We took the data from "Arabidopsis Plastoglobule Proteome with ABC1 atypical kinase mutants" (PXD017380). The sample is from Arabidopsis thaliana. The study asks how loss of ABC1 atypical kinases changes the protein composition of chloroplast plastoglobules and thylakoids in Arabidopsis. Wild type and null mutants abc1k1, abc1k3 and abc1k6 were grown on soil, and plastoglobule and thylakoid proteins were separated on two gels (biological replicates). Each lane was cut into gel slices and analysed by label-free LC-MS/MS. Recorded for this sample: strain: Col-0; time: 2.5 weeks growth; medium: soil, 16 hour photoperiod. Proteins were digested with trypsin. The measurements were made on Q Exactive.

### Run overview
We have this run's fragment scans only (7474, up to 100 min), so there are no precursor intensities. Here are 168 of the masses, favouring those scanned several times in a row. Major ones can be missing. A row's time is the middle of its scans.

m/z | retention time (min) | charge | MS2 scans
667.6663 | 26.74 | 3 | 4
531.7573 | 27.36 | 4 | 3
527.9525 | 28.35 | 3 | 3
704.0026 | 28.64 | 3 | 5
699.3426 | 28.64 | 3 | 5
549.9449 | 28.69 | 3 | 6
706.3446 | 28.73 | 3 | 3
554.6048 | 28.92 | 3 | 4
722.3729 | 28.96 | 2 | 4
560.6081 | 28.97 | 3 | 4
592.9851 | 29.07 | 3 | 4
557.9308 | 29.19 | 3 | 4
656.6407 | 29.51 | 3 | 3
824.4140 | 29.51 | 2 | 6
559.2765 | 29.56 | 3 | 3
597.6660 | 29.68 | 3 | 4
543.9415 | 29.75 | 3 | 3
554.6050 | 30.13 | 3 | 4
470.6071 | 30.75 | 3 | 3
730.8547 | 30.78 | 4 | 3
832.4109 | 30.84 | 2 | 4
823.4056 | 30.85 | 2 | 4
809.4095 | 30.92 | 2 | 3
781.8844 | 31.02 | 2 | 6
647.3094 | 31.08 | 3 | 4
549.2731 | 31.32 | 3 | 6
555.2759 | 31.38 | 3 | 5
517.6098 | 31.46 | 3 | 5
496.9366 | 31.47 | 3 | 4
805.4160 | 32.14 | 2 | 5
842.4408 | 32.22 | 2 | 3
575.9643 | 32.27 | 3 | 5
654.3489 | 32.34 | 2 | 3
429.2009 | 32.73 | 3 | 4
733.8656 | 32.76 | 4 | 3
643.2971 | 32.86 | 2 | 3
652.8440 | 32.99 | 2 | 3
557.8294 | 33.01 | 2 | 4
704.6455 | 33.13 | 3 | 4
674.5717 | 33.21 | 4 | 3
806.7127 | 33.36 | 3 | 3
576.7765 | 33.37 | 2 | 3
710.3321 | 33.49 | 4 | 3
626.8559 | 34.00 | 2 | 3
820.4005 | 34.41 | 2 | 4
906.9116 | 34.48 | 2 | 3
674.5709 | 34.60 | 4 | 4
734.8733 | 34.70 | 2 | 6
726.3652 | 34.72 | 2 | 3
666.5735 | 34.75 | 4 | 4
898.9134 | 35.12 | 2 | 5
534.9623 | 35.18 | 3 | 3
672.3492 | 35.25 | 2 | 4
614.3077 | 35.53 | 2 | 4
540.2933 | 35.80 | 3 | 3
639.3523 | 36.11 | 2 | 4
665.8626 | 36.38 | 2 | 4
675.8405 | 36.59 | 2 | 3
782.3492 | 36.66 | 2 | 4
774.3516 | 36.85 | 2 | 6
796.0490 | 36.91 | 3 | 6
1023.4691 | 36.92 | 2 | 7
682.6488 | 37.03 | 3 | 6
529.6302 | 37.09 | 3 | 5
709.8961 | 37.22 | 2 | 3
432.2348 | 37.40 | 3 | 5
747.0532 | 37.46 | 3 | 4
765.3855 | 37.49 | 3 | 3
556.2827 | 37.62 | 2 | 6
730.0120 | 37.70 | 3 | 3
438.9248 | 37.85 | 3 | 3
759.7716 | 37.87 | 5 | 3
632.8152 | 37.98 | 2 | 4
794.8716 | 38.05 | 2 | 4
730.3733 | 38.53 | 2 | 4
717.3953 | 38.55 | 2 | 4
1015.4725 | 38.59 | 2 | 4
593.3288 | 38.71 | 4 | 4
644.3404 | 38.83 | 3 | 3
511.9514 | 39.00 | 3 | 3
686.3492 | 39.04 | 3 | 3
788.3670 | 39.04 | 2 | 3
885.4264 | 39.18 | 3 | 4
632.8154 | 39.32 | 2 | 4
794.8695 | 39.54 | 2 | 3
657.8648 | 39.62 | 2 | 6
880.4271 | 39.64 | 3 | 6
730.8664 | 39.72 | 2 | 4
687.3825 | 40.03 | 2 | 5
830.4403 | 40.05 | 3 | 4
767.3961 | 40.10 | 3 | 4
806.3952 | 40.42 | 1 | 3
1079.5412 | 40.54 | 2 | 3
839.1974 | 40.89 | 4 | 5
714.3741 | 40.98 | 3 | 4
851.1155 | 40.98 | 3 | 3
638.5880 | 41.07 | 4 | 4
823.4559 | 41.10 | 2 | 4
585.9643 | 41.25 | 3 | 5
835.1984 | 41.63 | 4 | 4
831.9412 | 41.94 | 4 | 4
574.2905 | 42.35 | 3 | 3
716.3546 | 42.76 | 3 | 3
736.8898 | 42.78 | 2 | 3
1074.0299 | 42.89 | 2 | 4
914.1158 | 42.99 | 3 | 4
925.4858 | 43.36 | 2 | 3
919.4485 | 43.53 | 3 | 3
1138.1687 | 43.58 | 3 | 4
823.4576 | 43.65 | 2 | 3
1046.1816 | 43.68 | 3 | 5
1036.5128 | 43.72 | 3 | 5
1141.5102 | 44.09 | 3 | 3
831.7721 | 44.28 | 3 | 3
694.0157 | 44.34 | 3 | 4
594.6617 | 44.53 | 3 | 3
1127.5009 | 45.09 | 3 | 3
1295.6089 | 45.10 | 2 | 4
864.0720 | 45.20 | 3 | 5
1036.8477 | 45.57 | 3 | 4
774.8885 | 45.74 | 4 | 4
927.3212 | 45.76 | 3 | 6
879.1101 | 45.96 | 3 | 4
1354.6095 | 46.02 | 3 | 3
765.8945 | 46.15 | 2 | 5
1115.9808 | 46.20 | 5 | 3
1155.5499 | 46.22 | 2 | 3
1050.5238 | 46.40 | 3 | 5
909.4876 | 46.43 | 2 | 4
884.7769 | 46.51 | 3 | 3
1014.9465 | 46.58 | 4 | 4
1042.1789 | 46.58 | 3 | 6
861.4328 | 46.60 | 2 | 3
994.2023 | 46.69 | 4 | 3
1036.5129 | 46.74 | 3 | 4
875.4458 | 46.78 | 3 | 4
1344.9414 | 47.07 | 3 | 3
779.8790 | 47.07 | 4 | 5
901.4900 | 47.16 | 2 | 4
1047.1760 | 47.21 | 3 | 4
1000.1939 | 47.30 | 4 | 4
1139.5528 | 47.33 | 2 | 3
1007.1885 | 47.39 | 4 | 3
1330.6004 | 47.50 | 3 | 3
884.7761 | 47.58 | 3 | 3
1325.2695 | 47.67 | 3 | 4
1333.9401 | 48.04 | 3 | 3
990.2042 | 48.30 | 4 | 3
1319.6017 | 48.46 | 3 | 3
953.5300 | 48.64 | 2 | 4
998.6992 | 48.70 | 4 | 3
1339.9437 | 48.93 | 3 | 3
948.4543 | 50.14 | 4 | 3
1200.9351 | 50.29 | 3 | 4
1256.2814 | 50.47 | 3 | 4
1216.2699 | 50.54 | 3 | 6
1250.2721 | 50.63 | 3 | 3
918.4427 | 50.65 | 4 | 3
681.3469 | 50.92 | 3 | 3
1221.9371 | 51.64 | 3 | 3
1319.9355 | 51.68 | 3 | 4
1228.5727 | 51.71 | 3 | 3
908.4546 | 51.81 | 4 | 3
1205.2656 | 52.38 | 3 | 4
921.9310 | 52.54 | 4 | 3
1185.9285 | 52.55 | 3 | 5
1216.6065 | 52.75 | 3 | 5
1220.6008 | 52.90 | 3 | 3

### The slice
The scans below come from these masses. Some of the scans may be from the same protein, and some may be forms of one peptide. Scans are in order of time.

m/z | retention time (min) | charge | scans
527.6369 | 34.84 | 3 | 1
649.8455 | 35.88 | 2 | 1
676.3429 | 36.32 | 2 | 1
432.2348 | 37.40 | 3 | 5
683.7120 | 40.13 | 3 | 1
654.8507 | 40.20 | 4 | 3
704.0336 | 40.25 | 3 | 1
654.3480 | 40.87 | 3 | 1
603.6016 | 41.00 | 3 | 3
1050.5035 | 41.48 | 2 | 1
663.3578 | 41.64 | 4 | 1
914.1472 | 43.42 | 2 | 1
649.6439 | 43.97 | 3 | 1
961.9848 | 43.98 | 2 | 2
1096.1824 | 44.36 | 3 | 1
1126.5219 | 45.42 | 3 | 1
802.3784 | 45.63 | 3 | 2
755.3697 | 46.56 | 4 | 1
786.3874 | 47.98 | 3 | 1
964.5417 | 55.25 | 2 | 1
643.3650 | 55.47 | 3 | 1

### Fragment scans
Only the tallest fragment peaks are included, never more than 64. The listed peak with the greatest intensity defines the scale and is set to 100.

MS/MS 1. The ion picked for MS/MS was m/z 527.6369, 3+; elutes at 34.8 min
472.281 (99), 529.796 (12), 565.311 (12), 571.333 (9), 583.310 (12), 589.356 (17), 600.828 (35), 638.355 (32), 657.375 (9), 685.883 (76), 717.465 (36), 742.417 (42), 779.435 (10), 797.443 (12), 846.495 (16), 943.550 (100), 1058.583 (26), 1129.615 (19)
Candidates, best first:
#1 PLGLAADPEKLDTLK [confident, 99%]
Annotated peaks:
472.281 99 y8^2
529.796 12 y9^2
565.311 12 y10^2
571.333 9 unknown
583.310 12 internal PEKLD
589.356 17 y5
600.828 35 y11^2
638.355 32 b7
657.375 9 y12^2
685.883 76 y13^2
717.465 36 unknown
742.417 42 y14^2
779.435 10 unknown
797.443 12 unknown
846.495 16 y7
943.550 100 y8
1058.583 26 y9
1129.615 19 y10

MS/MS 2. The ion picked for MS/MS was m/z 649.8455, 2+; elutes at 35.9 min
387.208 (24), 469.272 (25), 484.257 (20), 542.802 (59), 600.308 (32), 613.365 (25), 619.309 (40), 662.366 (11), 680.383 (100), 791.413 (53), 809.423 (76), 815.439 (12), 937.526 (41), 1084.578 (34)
Candidates, best first:
#1 VDFKEPVW(+3.99)FK [probable, 90%]
Annotated peaks:
387.208 24 unknown
469.272 25 unknown
484.257 20 y3
542.802 59 y8^2
600.308 32 y9^2
613.365 25 unknown
619.309 40 b5
662.366 11 unknown
680.383 100 y5
791.413 53 y6-H2O
809.423 76 y6
815.439 12 b7
937.526 41 y7
1084.578 34 y8

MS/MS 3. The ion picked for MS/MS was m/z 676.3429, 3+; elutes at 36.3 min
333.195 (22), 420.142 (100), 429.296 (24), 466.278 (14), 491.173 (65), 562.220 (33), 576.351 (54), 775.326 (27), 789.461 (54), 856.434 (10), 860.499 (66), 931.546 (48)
Candidates, best first:
#1 AM(+15.99)YQARETEAAMKLLER [possible, 60%]
Annotated peaks:
333.195 22 unknown
420.142 100 unknown
429.296 24 unknown
466.278 14 y8^2
491.173 65 unknown
562.220 33 unknown
576.351 54 unknown
775.326 27 unknown
789.461 54 y6
856.434 10 unknown
860.499 66 y7
931.546 48 y8

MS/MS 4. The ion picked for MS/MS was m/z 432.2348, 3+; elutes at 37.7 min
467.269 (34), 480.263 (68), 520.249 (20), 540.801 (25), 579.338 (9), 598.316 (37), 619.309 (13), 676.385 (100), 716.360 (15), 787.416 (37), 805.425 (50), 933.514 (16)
Compared with scan 2, the neutral mass is about 3.99 Da lighter. Shared peaks include scan 2's b5. Moved by the same mass, divided by the ion's charge: scan 2's y3 to 480.263, y5 to 676.385, y6 to 805.425, y7 to 933.514, y8^2 to 540.801.
Candidates, best first:
#1 VDFKEPVWFK [confident, 99%]
Annotated peaks:
467.269 34 y7^2
480.263 68 y3
520.249 20 unknown
540.801 25 y8^2
579.338 9 y4
598.316 37 y9^2
619.309 13 b5
676.385 100 y5
716.360 15 b6
787.416 37 y6-H2O
805.425 50 y6
933.514 16 y7

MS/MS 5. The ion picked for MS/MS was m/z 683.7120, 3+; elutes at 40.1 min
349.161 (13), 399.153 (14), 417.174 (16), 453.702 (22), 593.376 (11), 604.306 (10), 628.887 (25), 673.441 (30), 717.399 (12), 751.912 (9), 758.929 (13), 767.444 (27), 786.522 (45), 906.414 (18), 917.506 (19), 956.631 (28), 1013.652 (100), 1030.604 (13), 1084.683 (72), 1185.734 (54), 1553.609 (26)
Candidates, best first:
#1 SNNTVYNATAGGIISK(+57.02)ILR [likely, 70%]
Annotated peaks:
349.161 13 unknown
399.153 14 unknown
417.174 16 b4
453.702 22 unknown
593.376 11 y11^2
604.306 10 unknown
628.887 25 y12^2
673.441 30 y5
717.399 12 unknown
751.912 9 unknown
758.929 13 y14-NH3^2
767.444 27 y14^2
786.522 45 y6
906.414 18 unknown
917.506 19 unknown
956.631 28 y8
1013.652 100 y9
1030.604 13 unknown
1084.683 72 y10
1185.734 54 y11
1553.609 26 unknown

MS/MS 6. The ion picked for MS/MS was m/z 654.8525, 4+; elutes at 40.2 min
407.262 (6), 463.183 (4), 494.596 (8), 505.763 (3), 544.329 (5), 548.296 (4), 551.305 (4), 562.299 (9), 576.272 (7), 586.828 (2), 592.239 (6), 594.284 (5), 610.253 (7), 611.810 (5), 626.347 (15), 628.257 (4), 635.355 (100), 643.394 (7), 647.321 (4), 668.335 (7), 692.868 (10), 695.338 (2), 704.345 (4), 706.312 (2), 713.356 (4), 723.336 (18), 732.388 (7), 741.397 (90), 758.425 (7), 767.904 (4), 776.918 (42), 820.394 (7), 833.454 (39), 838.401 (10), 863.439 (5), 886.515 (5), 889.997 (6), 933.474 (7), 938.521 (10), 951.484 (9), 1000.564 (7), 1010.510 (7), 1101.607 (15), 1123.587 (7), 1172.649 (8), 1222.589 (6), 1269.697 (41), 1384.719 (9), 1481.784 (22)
Candidates, best first:
#1 YSEITFPILAPDPATNKDVHFLK [confident, 99%]
Annotated peaks:
407.262 6 y3
463.183 4 unknown
494.596 8 y13^3
505.763 3 unknown
544.329 5 y4
548.296 4 unknown
551.305 4 y9^2
562.299 9 unknown
576.272 7 b5-H2O
586.828 2 y10^2
592.239 6 unknown
594.284 5 b5
610.253 7 unknown
611.810 5 unknown
626.347 15 y11-H2O^2
628.257 4 unknown
635.355 100 y11^2
643.394 7 y5
647.321 4 unknown
668.335 7 unknown
692.868 10 y12^2
695.338 2 unknown
704.345 4 unknown
706.312 2 unknown
713.356 4 unknown
723.336 18 b6-H2O
732.388 7 y13-H2O^2
741.397 90 y13^2
758.425 7 y6
767.904 4 y14-H2O^2
776.918 42 y14^2
820.394 7 b7-H2O
833.454 39 y15^2
838.401 10 b7
863.439 5 unknown
886.515 5 y7
889.997 6 y16^2
933.474 7 b8-H2O
938.521 10 y17^2
951.484 9 b8
1000.564 7 y8
1010.510 7 unknown
1101.607 15 y9
1123.587 7 unknown
1172.649 8 y10
1222.589 6 unknown
1269.697 41 y11
1384.719 9 y12
1481.784 22 y13

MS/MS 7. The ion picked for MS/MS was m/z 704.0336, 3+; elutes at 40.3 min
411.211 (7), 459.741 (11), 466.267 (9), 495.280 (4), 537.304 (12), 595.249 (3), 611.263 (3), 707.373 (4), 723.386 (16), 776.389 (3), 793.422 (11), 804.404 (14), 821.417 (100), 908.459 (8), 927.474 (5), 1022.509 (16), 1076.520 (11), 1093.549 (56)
Candidates, best first:
#1 LLDHLDNPVANNAWAFATK [confident, 99%]
Annotated peaks:
411.211 7 b7^2
459.741 11 b8^2
466.267 9 y4
495.280 4 unknown
537.304 12 y5
595.249 3 unknown
611.263 3 unknown
707.373 4 b6
723.386 16 y6
776.389 3 unknown
793.422 11 a7
804.404 14 unknown
821.417 100 b7
908.459 8 y8
927.474 5 unknown
1022.509 16 y9
1076.520 11 y10-NH3
1093.549 56 y10

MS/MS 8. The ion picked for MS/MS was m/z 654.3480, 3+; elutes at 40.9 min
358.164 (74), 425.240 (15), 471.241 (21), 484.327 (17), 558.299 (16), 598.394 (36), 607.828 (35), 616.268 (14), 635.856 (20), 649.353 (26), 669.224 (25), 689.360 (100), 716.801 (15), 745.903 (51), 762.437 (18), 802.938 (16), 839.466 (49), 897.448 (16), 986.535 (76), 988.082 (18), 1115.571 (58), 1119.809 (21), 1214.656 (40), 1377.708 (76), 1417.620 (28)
Candidates, best first:
#1 LDELIYVESHLSNLSTK [confident, 99%]
Annotated peaks:
358.164 74 b3
425.240 15 unknown
471.241 21 b4
484.327 17 unknown
558.299 16 y10^2
598.394 36 unknown
607.828 35 y11^2
616.268 14 unknown
635.856 20 unknown
649.353 26 y6
669.224 25 unknown
689.360 100 y12^2
716.801 15 unknown
745.903 51 y13^2
762.437 18 y7
802.938 16 unknown
839.466 49 unknown
897.448 16 unknown
986.535 76 y9
988.082 18 unknown
1115.571 58 y10
1119.809 21 unknown
1214.656 40 y11
1377.708 76 y12
1417.620 28 unknown

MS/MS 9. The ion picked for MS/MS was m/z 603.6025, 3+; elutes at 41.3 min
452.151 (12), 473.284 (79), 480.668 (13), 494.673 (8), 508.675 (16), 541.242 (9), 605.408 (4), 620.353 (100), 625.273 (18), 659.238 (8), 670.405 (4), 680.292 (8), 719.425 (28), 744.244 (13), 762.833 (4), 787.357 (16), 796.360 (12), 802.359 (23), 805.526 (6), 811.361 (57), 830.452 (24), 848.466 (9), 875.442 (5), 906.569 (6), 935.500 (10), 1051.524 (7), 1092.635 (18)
Candidates, best first: no peptide assigned

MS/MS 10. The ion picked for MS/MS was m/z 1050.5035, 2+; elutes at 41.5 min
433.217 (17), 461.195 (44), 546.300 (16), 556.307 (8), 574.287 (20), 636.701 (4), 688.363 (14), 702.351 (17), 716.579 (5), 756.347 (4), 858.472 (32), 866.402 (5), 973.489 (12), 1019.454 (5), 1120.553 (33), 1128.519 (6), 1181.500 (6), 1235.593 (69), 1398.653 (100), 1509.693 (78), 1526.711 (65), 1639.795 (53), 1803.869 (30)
Candidates, best first:
#1 PAEYLQYDFDGLDQNLAK [probable, 90%]
Annotated peaks:
433.217 17 unknown
461.195 44 b4
546.300 16 unknown
556.307 8 y5-NH3
574.287 20 b5
636.701 4 unknown
688.363 14 y6
702.351 17 b6
716.579 5 unknown
756.347 4 unknown
858.472 32 y8
866.402 5 unknown
973.489 12 y9
1019.454 5 unknown
1120.553 33 y10
1128.519 6 unknown
1181.500 6 unknown
1235.593 69 y11
1398.653 100 y12
1509.693 78 y13-NH3
1526.711 65 y13
1639.795 53 y14
1803.869 30 unknown

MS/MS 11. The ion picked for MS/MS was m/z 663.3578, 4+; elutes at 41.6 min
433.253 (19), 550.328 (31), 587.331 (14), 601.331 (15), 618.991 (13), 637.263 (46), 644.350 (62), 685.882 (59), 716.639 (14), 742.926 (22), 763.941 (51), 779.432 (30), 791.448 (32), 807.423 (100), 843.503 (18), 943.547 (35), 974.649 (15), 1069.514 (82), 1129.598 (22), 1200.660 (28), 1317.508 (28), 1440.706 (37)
Candidates, best first:
#1 RIYPGGYFDPLGLAADPEKLDTLK at M+1 [probable, 90%]
Annotated peaks:
433.253 19 b3
550.328 31 unknown
587.331 14 b5
601.331 15 unknown
618.991 13 unknown
637.263 46 internal PGGYFD
644.350 62 b6
685.882 59 y13^2
716.639 14 unknown
742.926 22 unknown
763.941 51 unknown
779.432 30 unknown
791.448 32 unknown
807.423 100 b7
843.503 18 unknown
943.547 35 y8
974.649 15 unknown
1069.514 82 b9
1129.598 22 y10
1200.660 28 y11
1317.508 28 unknown
1440.706 37 unknown

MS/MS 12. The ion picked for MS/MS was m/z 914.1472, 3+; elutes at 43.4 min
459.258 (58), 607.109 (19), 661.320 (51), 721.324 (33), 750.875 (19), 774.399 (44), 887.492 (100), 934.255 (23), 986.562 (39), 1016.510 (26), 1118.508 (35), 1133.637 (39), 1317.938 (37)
Candidates, best first:
#1 ALAGTSVFTVSNTNNEFVLISDPTGGK at M+1 [possible, 50%]
Annotated peaks:
459.258 58 y5
607.109 19 unknown
661.320 51 y7
721.324 33 unknown
750.875 19 unknown
774.399 44 y8
887.492 100 y9
934.255 23 unknown
986.562 39 y10
1016.510 26 unknown
1118.508 35 unknown
1133.637 39 y11
1317.938 37 unknown

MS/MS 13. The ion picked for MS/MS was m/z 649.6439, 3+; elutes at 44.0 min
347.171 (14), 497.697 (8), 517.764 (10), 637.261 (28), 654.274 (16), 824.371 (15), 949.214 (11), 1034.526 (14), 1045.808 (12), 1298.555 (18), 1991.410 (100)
Candidates, best first:
#1 IYPGGYFDPLGLAADPEK with an aluminium ion in place of three protons (+23.958 Da); the site is not settled [possible, 40%]
Annotated peaks:
347.171 14 unknown
497.697 8 unknown
517.764 10 y10^2
637.261 28 internal PGGYFD
654.274 16 y6
824.371 15 y8
949.214 11 unknown
1034.526 14 y10
1045.808 12 unknown
1298.555 18 unknown
1991.410 100 unknown

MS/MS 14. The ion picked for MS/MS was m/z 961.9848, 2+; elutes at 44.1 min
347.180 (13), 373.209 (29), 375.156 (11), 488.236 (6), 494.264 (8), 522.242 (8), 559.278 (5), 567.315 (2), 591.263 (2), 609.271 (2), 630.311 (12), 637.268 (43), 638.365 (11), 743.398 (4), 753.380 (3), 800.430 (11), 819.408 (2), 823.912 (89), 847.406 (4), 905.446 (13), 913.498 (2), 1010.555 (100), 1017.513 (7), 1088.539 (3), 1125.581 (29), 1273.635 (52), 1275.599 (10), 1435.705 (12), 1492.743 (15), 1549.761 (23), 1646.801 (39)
Candidates, best first:
#1 IYPGGYFDPLGLAADPEK [confident, 99%]
Annotated peaks:
347.180 13 unknown
373.209 29 y3
375.156 11 unknown
488.236 6 y4
494.264 8 unknown
522.242 8 unknown
559.278 5 y5
567.315 2 unknown
591.263 2 unknown
609.271 2 unknown
630.311 12 y6
637.268 43 internal PGGYFD
638.365 11 unknown
743.398 4 y7
753.380 3 unknown
800.430 11 y8
819.408 2 unknown
823.912 89 y16^2
847.406 4 unknown
905.446 13 y17^2
913.498 2 y9
1010.555 100 y10
1017.513 7 unknown
1088.539 3 unknown
1125.581 29 y11
1273.635 52 unknown
1275.599 10 unknown
1435.705 12 b14
1492.743 15 y14
1549.761 23 y15
1646.801 39 y16

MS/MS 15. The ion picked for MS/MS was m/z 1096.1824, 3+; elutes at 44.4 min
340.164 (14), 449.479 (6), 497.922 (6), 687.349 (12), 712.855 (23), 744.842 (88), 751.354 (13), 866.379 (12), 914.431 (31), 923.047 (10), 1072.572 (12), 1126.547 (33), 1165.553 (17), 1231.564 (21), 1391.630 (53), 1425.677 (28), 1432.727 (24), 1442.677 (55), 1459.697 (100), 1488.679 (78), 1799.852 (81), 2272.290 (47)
Candidates, best first:
#1 QVQDDGDRLVWFPGANPPEWLDGSM(+15.99)IGDR [probable, 90%]
Annotated peaks:
340.164 14 internal PGAN
449.479 6 unknown
497.922 6 unknown
687.349 12 y7-CH4SO
712.855 23 unknown
744.842 88 y13^2
751.354 13 y7
866.379 12 y8
914.431 31 y17^2
923.047 10 unknown
1072.572 12 unknown
1126.547 33 b10
1165.553 17 y10
1231.564 21 unknown
1391.630 53 y12
1425.677 28 unknown
1432.727 24 unknown
1442.677 55 b12-NH3
1459.697 100 b12
1488.679 78 y13
1799.852 81 unknown
2272.290 47 unknown

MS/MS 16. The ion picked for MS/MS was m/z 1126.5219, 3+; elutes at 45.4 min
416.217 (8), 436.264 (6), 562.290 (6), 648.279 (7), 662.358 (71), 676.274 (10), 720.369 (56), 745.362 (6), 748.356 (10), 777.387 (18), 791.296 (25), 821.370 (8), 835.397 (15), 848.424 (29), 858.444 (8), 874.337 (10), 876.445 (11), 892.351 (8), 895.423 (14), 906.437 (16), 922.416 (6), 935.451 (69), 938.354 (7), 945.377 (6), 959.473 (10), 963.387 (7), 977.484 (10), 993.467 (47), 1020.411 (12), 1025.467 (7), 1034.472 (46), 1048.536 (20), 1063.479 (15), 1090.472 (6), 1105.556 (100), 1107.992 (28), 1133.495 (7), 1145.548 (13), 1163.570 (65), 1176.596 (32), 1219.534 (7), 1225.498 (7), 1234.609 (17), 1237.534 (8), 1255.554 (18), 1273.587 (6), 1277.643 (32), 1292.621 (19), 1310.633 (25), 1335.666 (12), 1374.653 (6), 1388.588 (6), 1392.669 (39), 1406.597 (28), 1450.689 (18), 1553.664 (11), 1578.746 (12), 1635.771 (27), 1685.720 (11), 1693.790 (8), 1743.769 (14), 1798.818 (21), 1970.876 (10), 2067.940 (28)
Candidates, best first:
#1 SVQTPSYLTGEFPGDYGWDTAGLSADPEAFAK [confident, 99%]
Annotated peaks:
416.217 8 b4
436.264 6 unknown
562.290 6 internal PSYLT
648.279 7 unknown
662.358 71 y6
676.274 10 internal PGDYGW
720.369 56 unknown
745.362 6 b7-H2O
748.356 10 unknown
777.387 18 y7
791.296 25 unknown
821.370 8 unknown
835.397 15 unknown
848.424 29 y8
858.444 8 b8-H2O
874.337 10 unknown
876.445 11 b8
892.351 8 unknown
895.423 14 unknown
906.437 16 unknown
922.416 6 unknown
935.451 69 y9
938.354 7 unknown
945.377 6 unknown
959.473 10 unknown
963.387 7 unknown
977.484 10 b9
993.467 47 unknown
1020.411 12 unknown
1025.467 7 y20-H2O^2
1034.472 46 y20^2
1048.536 20 y10
1063.479 15 unknown
1090.472 6 unknown
1105.556 100 y11
1107.992 28 y21^2
1133.495 7 unknown
1145.548 13 b11-H2O
1163.570 65 b11
1176.596 32 y12
1219.534 7 unknown
1225.498 7 unknown
1234.609 17 unknown
1237.534 8 unknown
1255.554 18 unknown
1273.587 6 unknown
1277.643 32 y13
1292.621 19 b12-H2O
1310.633 25 b12
1335.666 12 unknown
1374.653 6 y14-H2O
1388.588 6 unknown
1392.669 39 y14
1406.597 28 unknown
1450.689 18 unknown
1553.664 11 unknown
1578.746 12 y15
1635.771 27 y16
1685.720 11 unknown
1693.790 8 unknown
1743.769 14 unknown
1798.818 21 y17
1970.876 10 y19
2067.940 28 y20

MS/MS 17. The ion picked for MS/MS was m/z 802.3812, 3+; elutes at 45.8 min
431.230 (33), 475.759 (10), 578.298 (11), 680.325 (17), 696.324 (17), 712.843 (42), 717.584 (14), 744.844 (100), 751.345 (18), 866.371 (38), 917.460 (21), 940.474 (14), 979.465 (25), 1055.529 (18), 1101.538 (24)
Candidates, best first:
#1 LVW(+31.99)FPGANPPEWLDGSM(+15.99)IGDR [possible, 40%]
Annotated peaks:
431.230 33 b3
475.759 10 unknown
578.298 11 b4
680.325 17 unknown
696.324 17 y12^2
712.843 42 y13-CH4SO^2
717.584 14 unknown
744.844 100 y13^2
751.345 18 y7
866.371 38 y8
917.460 21 b8
940.474 14 unknown
979.465 25 y9
1055.529 18 unknown
1101.538 24 y10-CH4SO

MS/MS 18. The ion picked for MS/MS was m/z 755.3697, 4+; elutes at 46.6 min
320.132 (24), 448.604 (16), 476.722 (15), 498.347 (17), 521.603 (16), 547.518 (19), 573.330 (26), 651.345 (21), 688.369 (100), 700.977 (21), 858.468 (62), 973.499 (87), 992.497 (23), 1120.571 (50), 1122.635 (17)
Relative to scan 10, this peptide measures about 918.46 Da heavier. Recurring here: scan 10's y6, y8, y9 and y10.
Candidates, best first:
#1 GFDPFGLGKPAEYLQYDFDGLDQNLAK [possible, 60%]
Annotated peaks:
320.132 24 unknown
448.604 16 unknown
476.722 15 unknown
498.347 17 unknown
521.603 16 unknown
547.518 19 unknown
573.330 26 y5
651.345 21 unknown
688.369 100 y6
700.977 21 unknown
858.468 62 y8
973.499 87 y9
992.497 23 unknown
1120.571 50 y10
1122.635 17 unknown

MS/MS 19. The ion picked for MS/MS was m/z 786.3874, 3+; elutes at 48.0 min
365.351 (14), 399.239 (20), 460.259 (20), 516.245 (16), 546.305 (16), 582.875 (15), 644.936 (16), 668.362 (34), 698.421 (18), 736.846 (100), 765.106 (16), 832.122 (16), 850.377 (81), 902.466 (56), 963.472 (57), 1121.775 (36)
Candidates, best first:
#1 LVWFPGANPPEWLDGSMIGDR [probable, 90%]
Annotated peaks:
365.351 14 unknown
399.239 20 b3
460.259 20 y4
516.245 16 unknown
546.305 16 b4
582.875 15 unknown
644.936 16 unknown
668.362 34 unknown
698.421 18 unknown
736.846 100 y13^2
765.106 16 unknown
832.122 16 unknown
850.377 81 y8
902.466 56 unknown
963.472 57 y9
1121.775 36 unknown

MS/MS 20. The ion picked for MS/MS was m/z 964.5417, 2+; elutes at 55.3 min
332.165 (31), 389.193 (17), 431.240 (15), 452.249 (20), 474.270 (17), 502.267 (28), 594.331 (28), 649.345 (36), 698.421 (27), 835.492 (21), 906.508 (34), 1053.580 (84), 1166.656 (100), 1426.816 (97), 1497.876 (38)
Candidates, best first:
#1 LAM(+15.99)VAFLIFALQAAFTGK [confident, 99%]
Annotated peaks:
332.165 31 b3
389.193 17 unknown
431.240 15 b4
452.249 20 y4
474.270 17 unknown
502.267 28 b5
594.331 28 y6
649.345 36 b6
698.421 27 unknown
835.492 21 unknown
906.508 34 y9
1053.580 84 y10
1166.656 100 y11
1426.816 97 y13
1497.876 38 y14

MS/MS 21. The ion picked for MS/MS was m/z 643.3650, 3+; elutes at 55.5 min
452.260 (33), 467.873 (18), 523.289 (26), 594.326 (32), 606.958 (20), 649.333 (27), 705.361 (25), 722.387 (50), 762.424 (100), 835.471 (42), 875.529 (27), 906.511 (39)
The same neutral mass as scan 20, in a different charge state and at about the same time. Recurring here: scan 20's b6, y6 and y9.
Candidates, best first:
#1 LAM(+15.99)VAFLIFALQAAFTGK [probable, 90%]
Annotated peaks:
452.260 33 unknown
467.873 18 unknown
523.289 26 y5
594.326 32 y6
606.958 20 unknown
649.333 27 b6
705.361 25 y7-NH3
722.387 50 y7
762.424 100 b7
835.471 42 y8
875.529 27 unknown
906.511 39 y9

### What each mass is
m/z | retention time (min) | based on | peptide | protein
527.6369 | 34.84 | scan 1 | PLGLAADPEKLDTLK | LHCB4.3
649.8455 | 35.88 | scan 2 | VDFKEPVW(+3.99)FK | LHCB3
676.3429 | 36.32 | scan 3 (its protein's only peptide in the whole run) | AM(+15.99)YQARETEAAMKLLER (uncertain) | At1g26460, if the peptide is right (rests on one peptide)
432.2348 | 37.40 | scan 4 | VDFKEPVWFK | LHCB3
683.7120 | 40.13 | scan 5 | SNNTVYNATAGGIISK(+57.02)ILR (uncertain) | petA, if the peptide is right
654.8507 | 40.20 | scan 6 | YSEITFPILAPDPATNKDVHFLK | petA
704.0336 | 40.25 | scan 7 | LLDHLDNPVANNAWAFATK | LHCB3
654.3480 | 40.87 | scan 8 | LDELIYVESHLSNLSTK | At1g32060
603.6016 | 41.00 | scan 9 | not assigned | -
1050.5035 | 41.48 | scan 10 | PAEYLQYDFDGLDQNLAK | LHCB4.3
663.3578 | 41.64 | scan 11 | RIYPGGYFDPLGLAADPEKLDTLK at M+1 | LHCB4.3
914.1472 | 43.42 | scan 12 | ALAGTSVFTVSNTNNEFVLISDPTGGK at M+1 (uncertain) | TIC22, if the peptide is right
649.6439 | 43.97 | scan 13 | IYPGGYFDPLGLAADPEK + an aluminium ion in place of three protons (+23.958 Da) (site open) (only a guess) | LHCB4.3, if the peptide is right
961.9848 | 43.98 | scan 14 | IYPGGYFDPLGLAADPEK | LHCB4.3
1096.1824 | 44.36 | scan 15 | QVQDDGDRLVWFPGANPPEWLDGSM(+15.99)IGDR | LHCB4.3
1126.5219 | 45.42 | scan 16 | SVQTPSYLTGEFPGDYGWDTAGLSADPEAFAK | LHCB3
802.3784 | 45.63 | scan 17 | LVW(+31.99)FPGANPPEWLDGSM(+15.99)IGDR (only a guess) | LHCB4.3, if the peptide is right
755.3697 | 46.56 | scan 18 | GFDPFGLGKPAEYLQYDFDGLDQNLAK (uncertain) | LHCB4.3, if the peptide is right
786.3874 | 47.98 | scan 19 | LVWFPGANPPEWLDGSMIGDR | LHCB4.3
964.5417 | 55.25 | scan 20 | LAM(+15.99)VAFLIFALQAAFTGK | LHCB4.3
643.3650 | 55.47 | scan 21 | LAM(+15.99)VAFLIFALQAAFTGK | LHCB4.3

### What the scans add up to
- Scans 1, 10, 11, 14, 15, 19, 20 and 21: 7 peptides of Chlorophyll a-b binding protein CP29.3, chloroplastic (LHCB4.3, Q9S7W1). These scans cover residues 49-77, 87-104, 216-239 and 248-265 of its 276 residues. Scans 13, 17 and 18 may belong here too.
- Scans 2, 4, 7 and 16: 3 peptides of Chlorophyll a-b binding protein 3, chloroplastic (LHCB3, Q9S7M0). These scans cover residues 60-91, 122-131 and 242-260 of its 265 residues.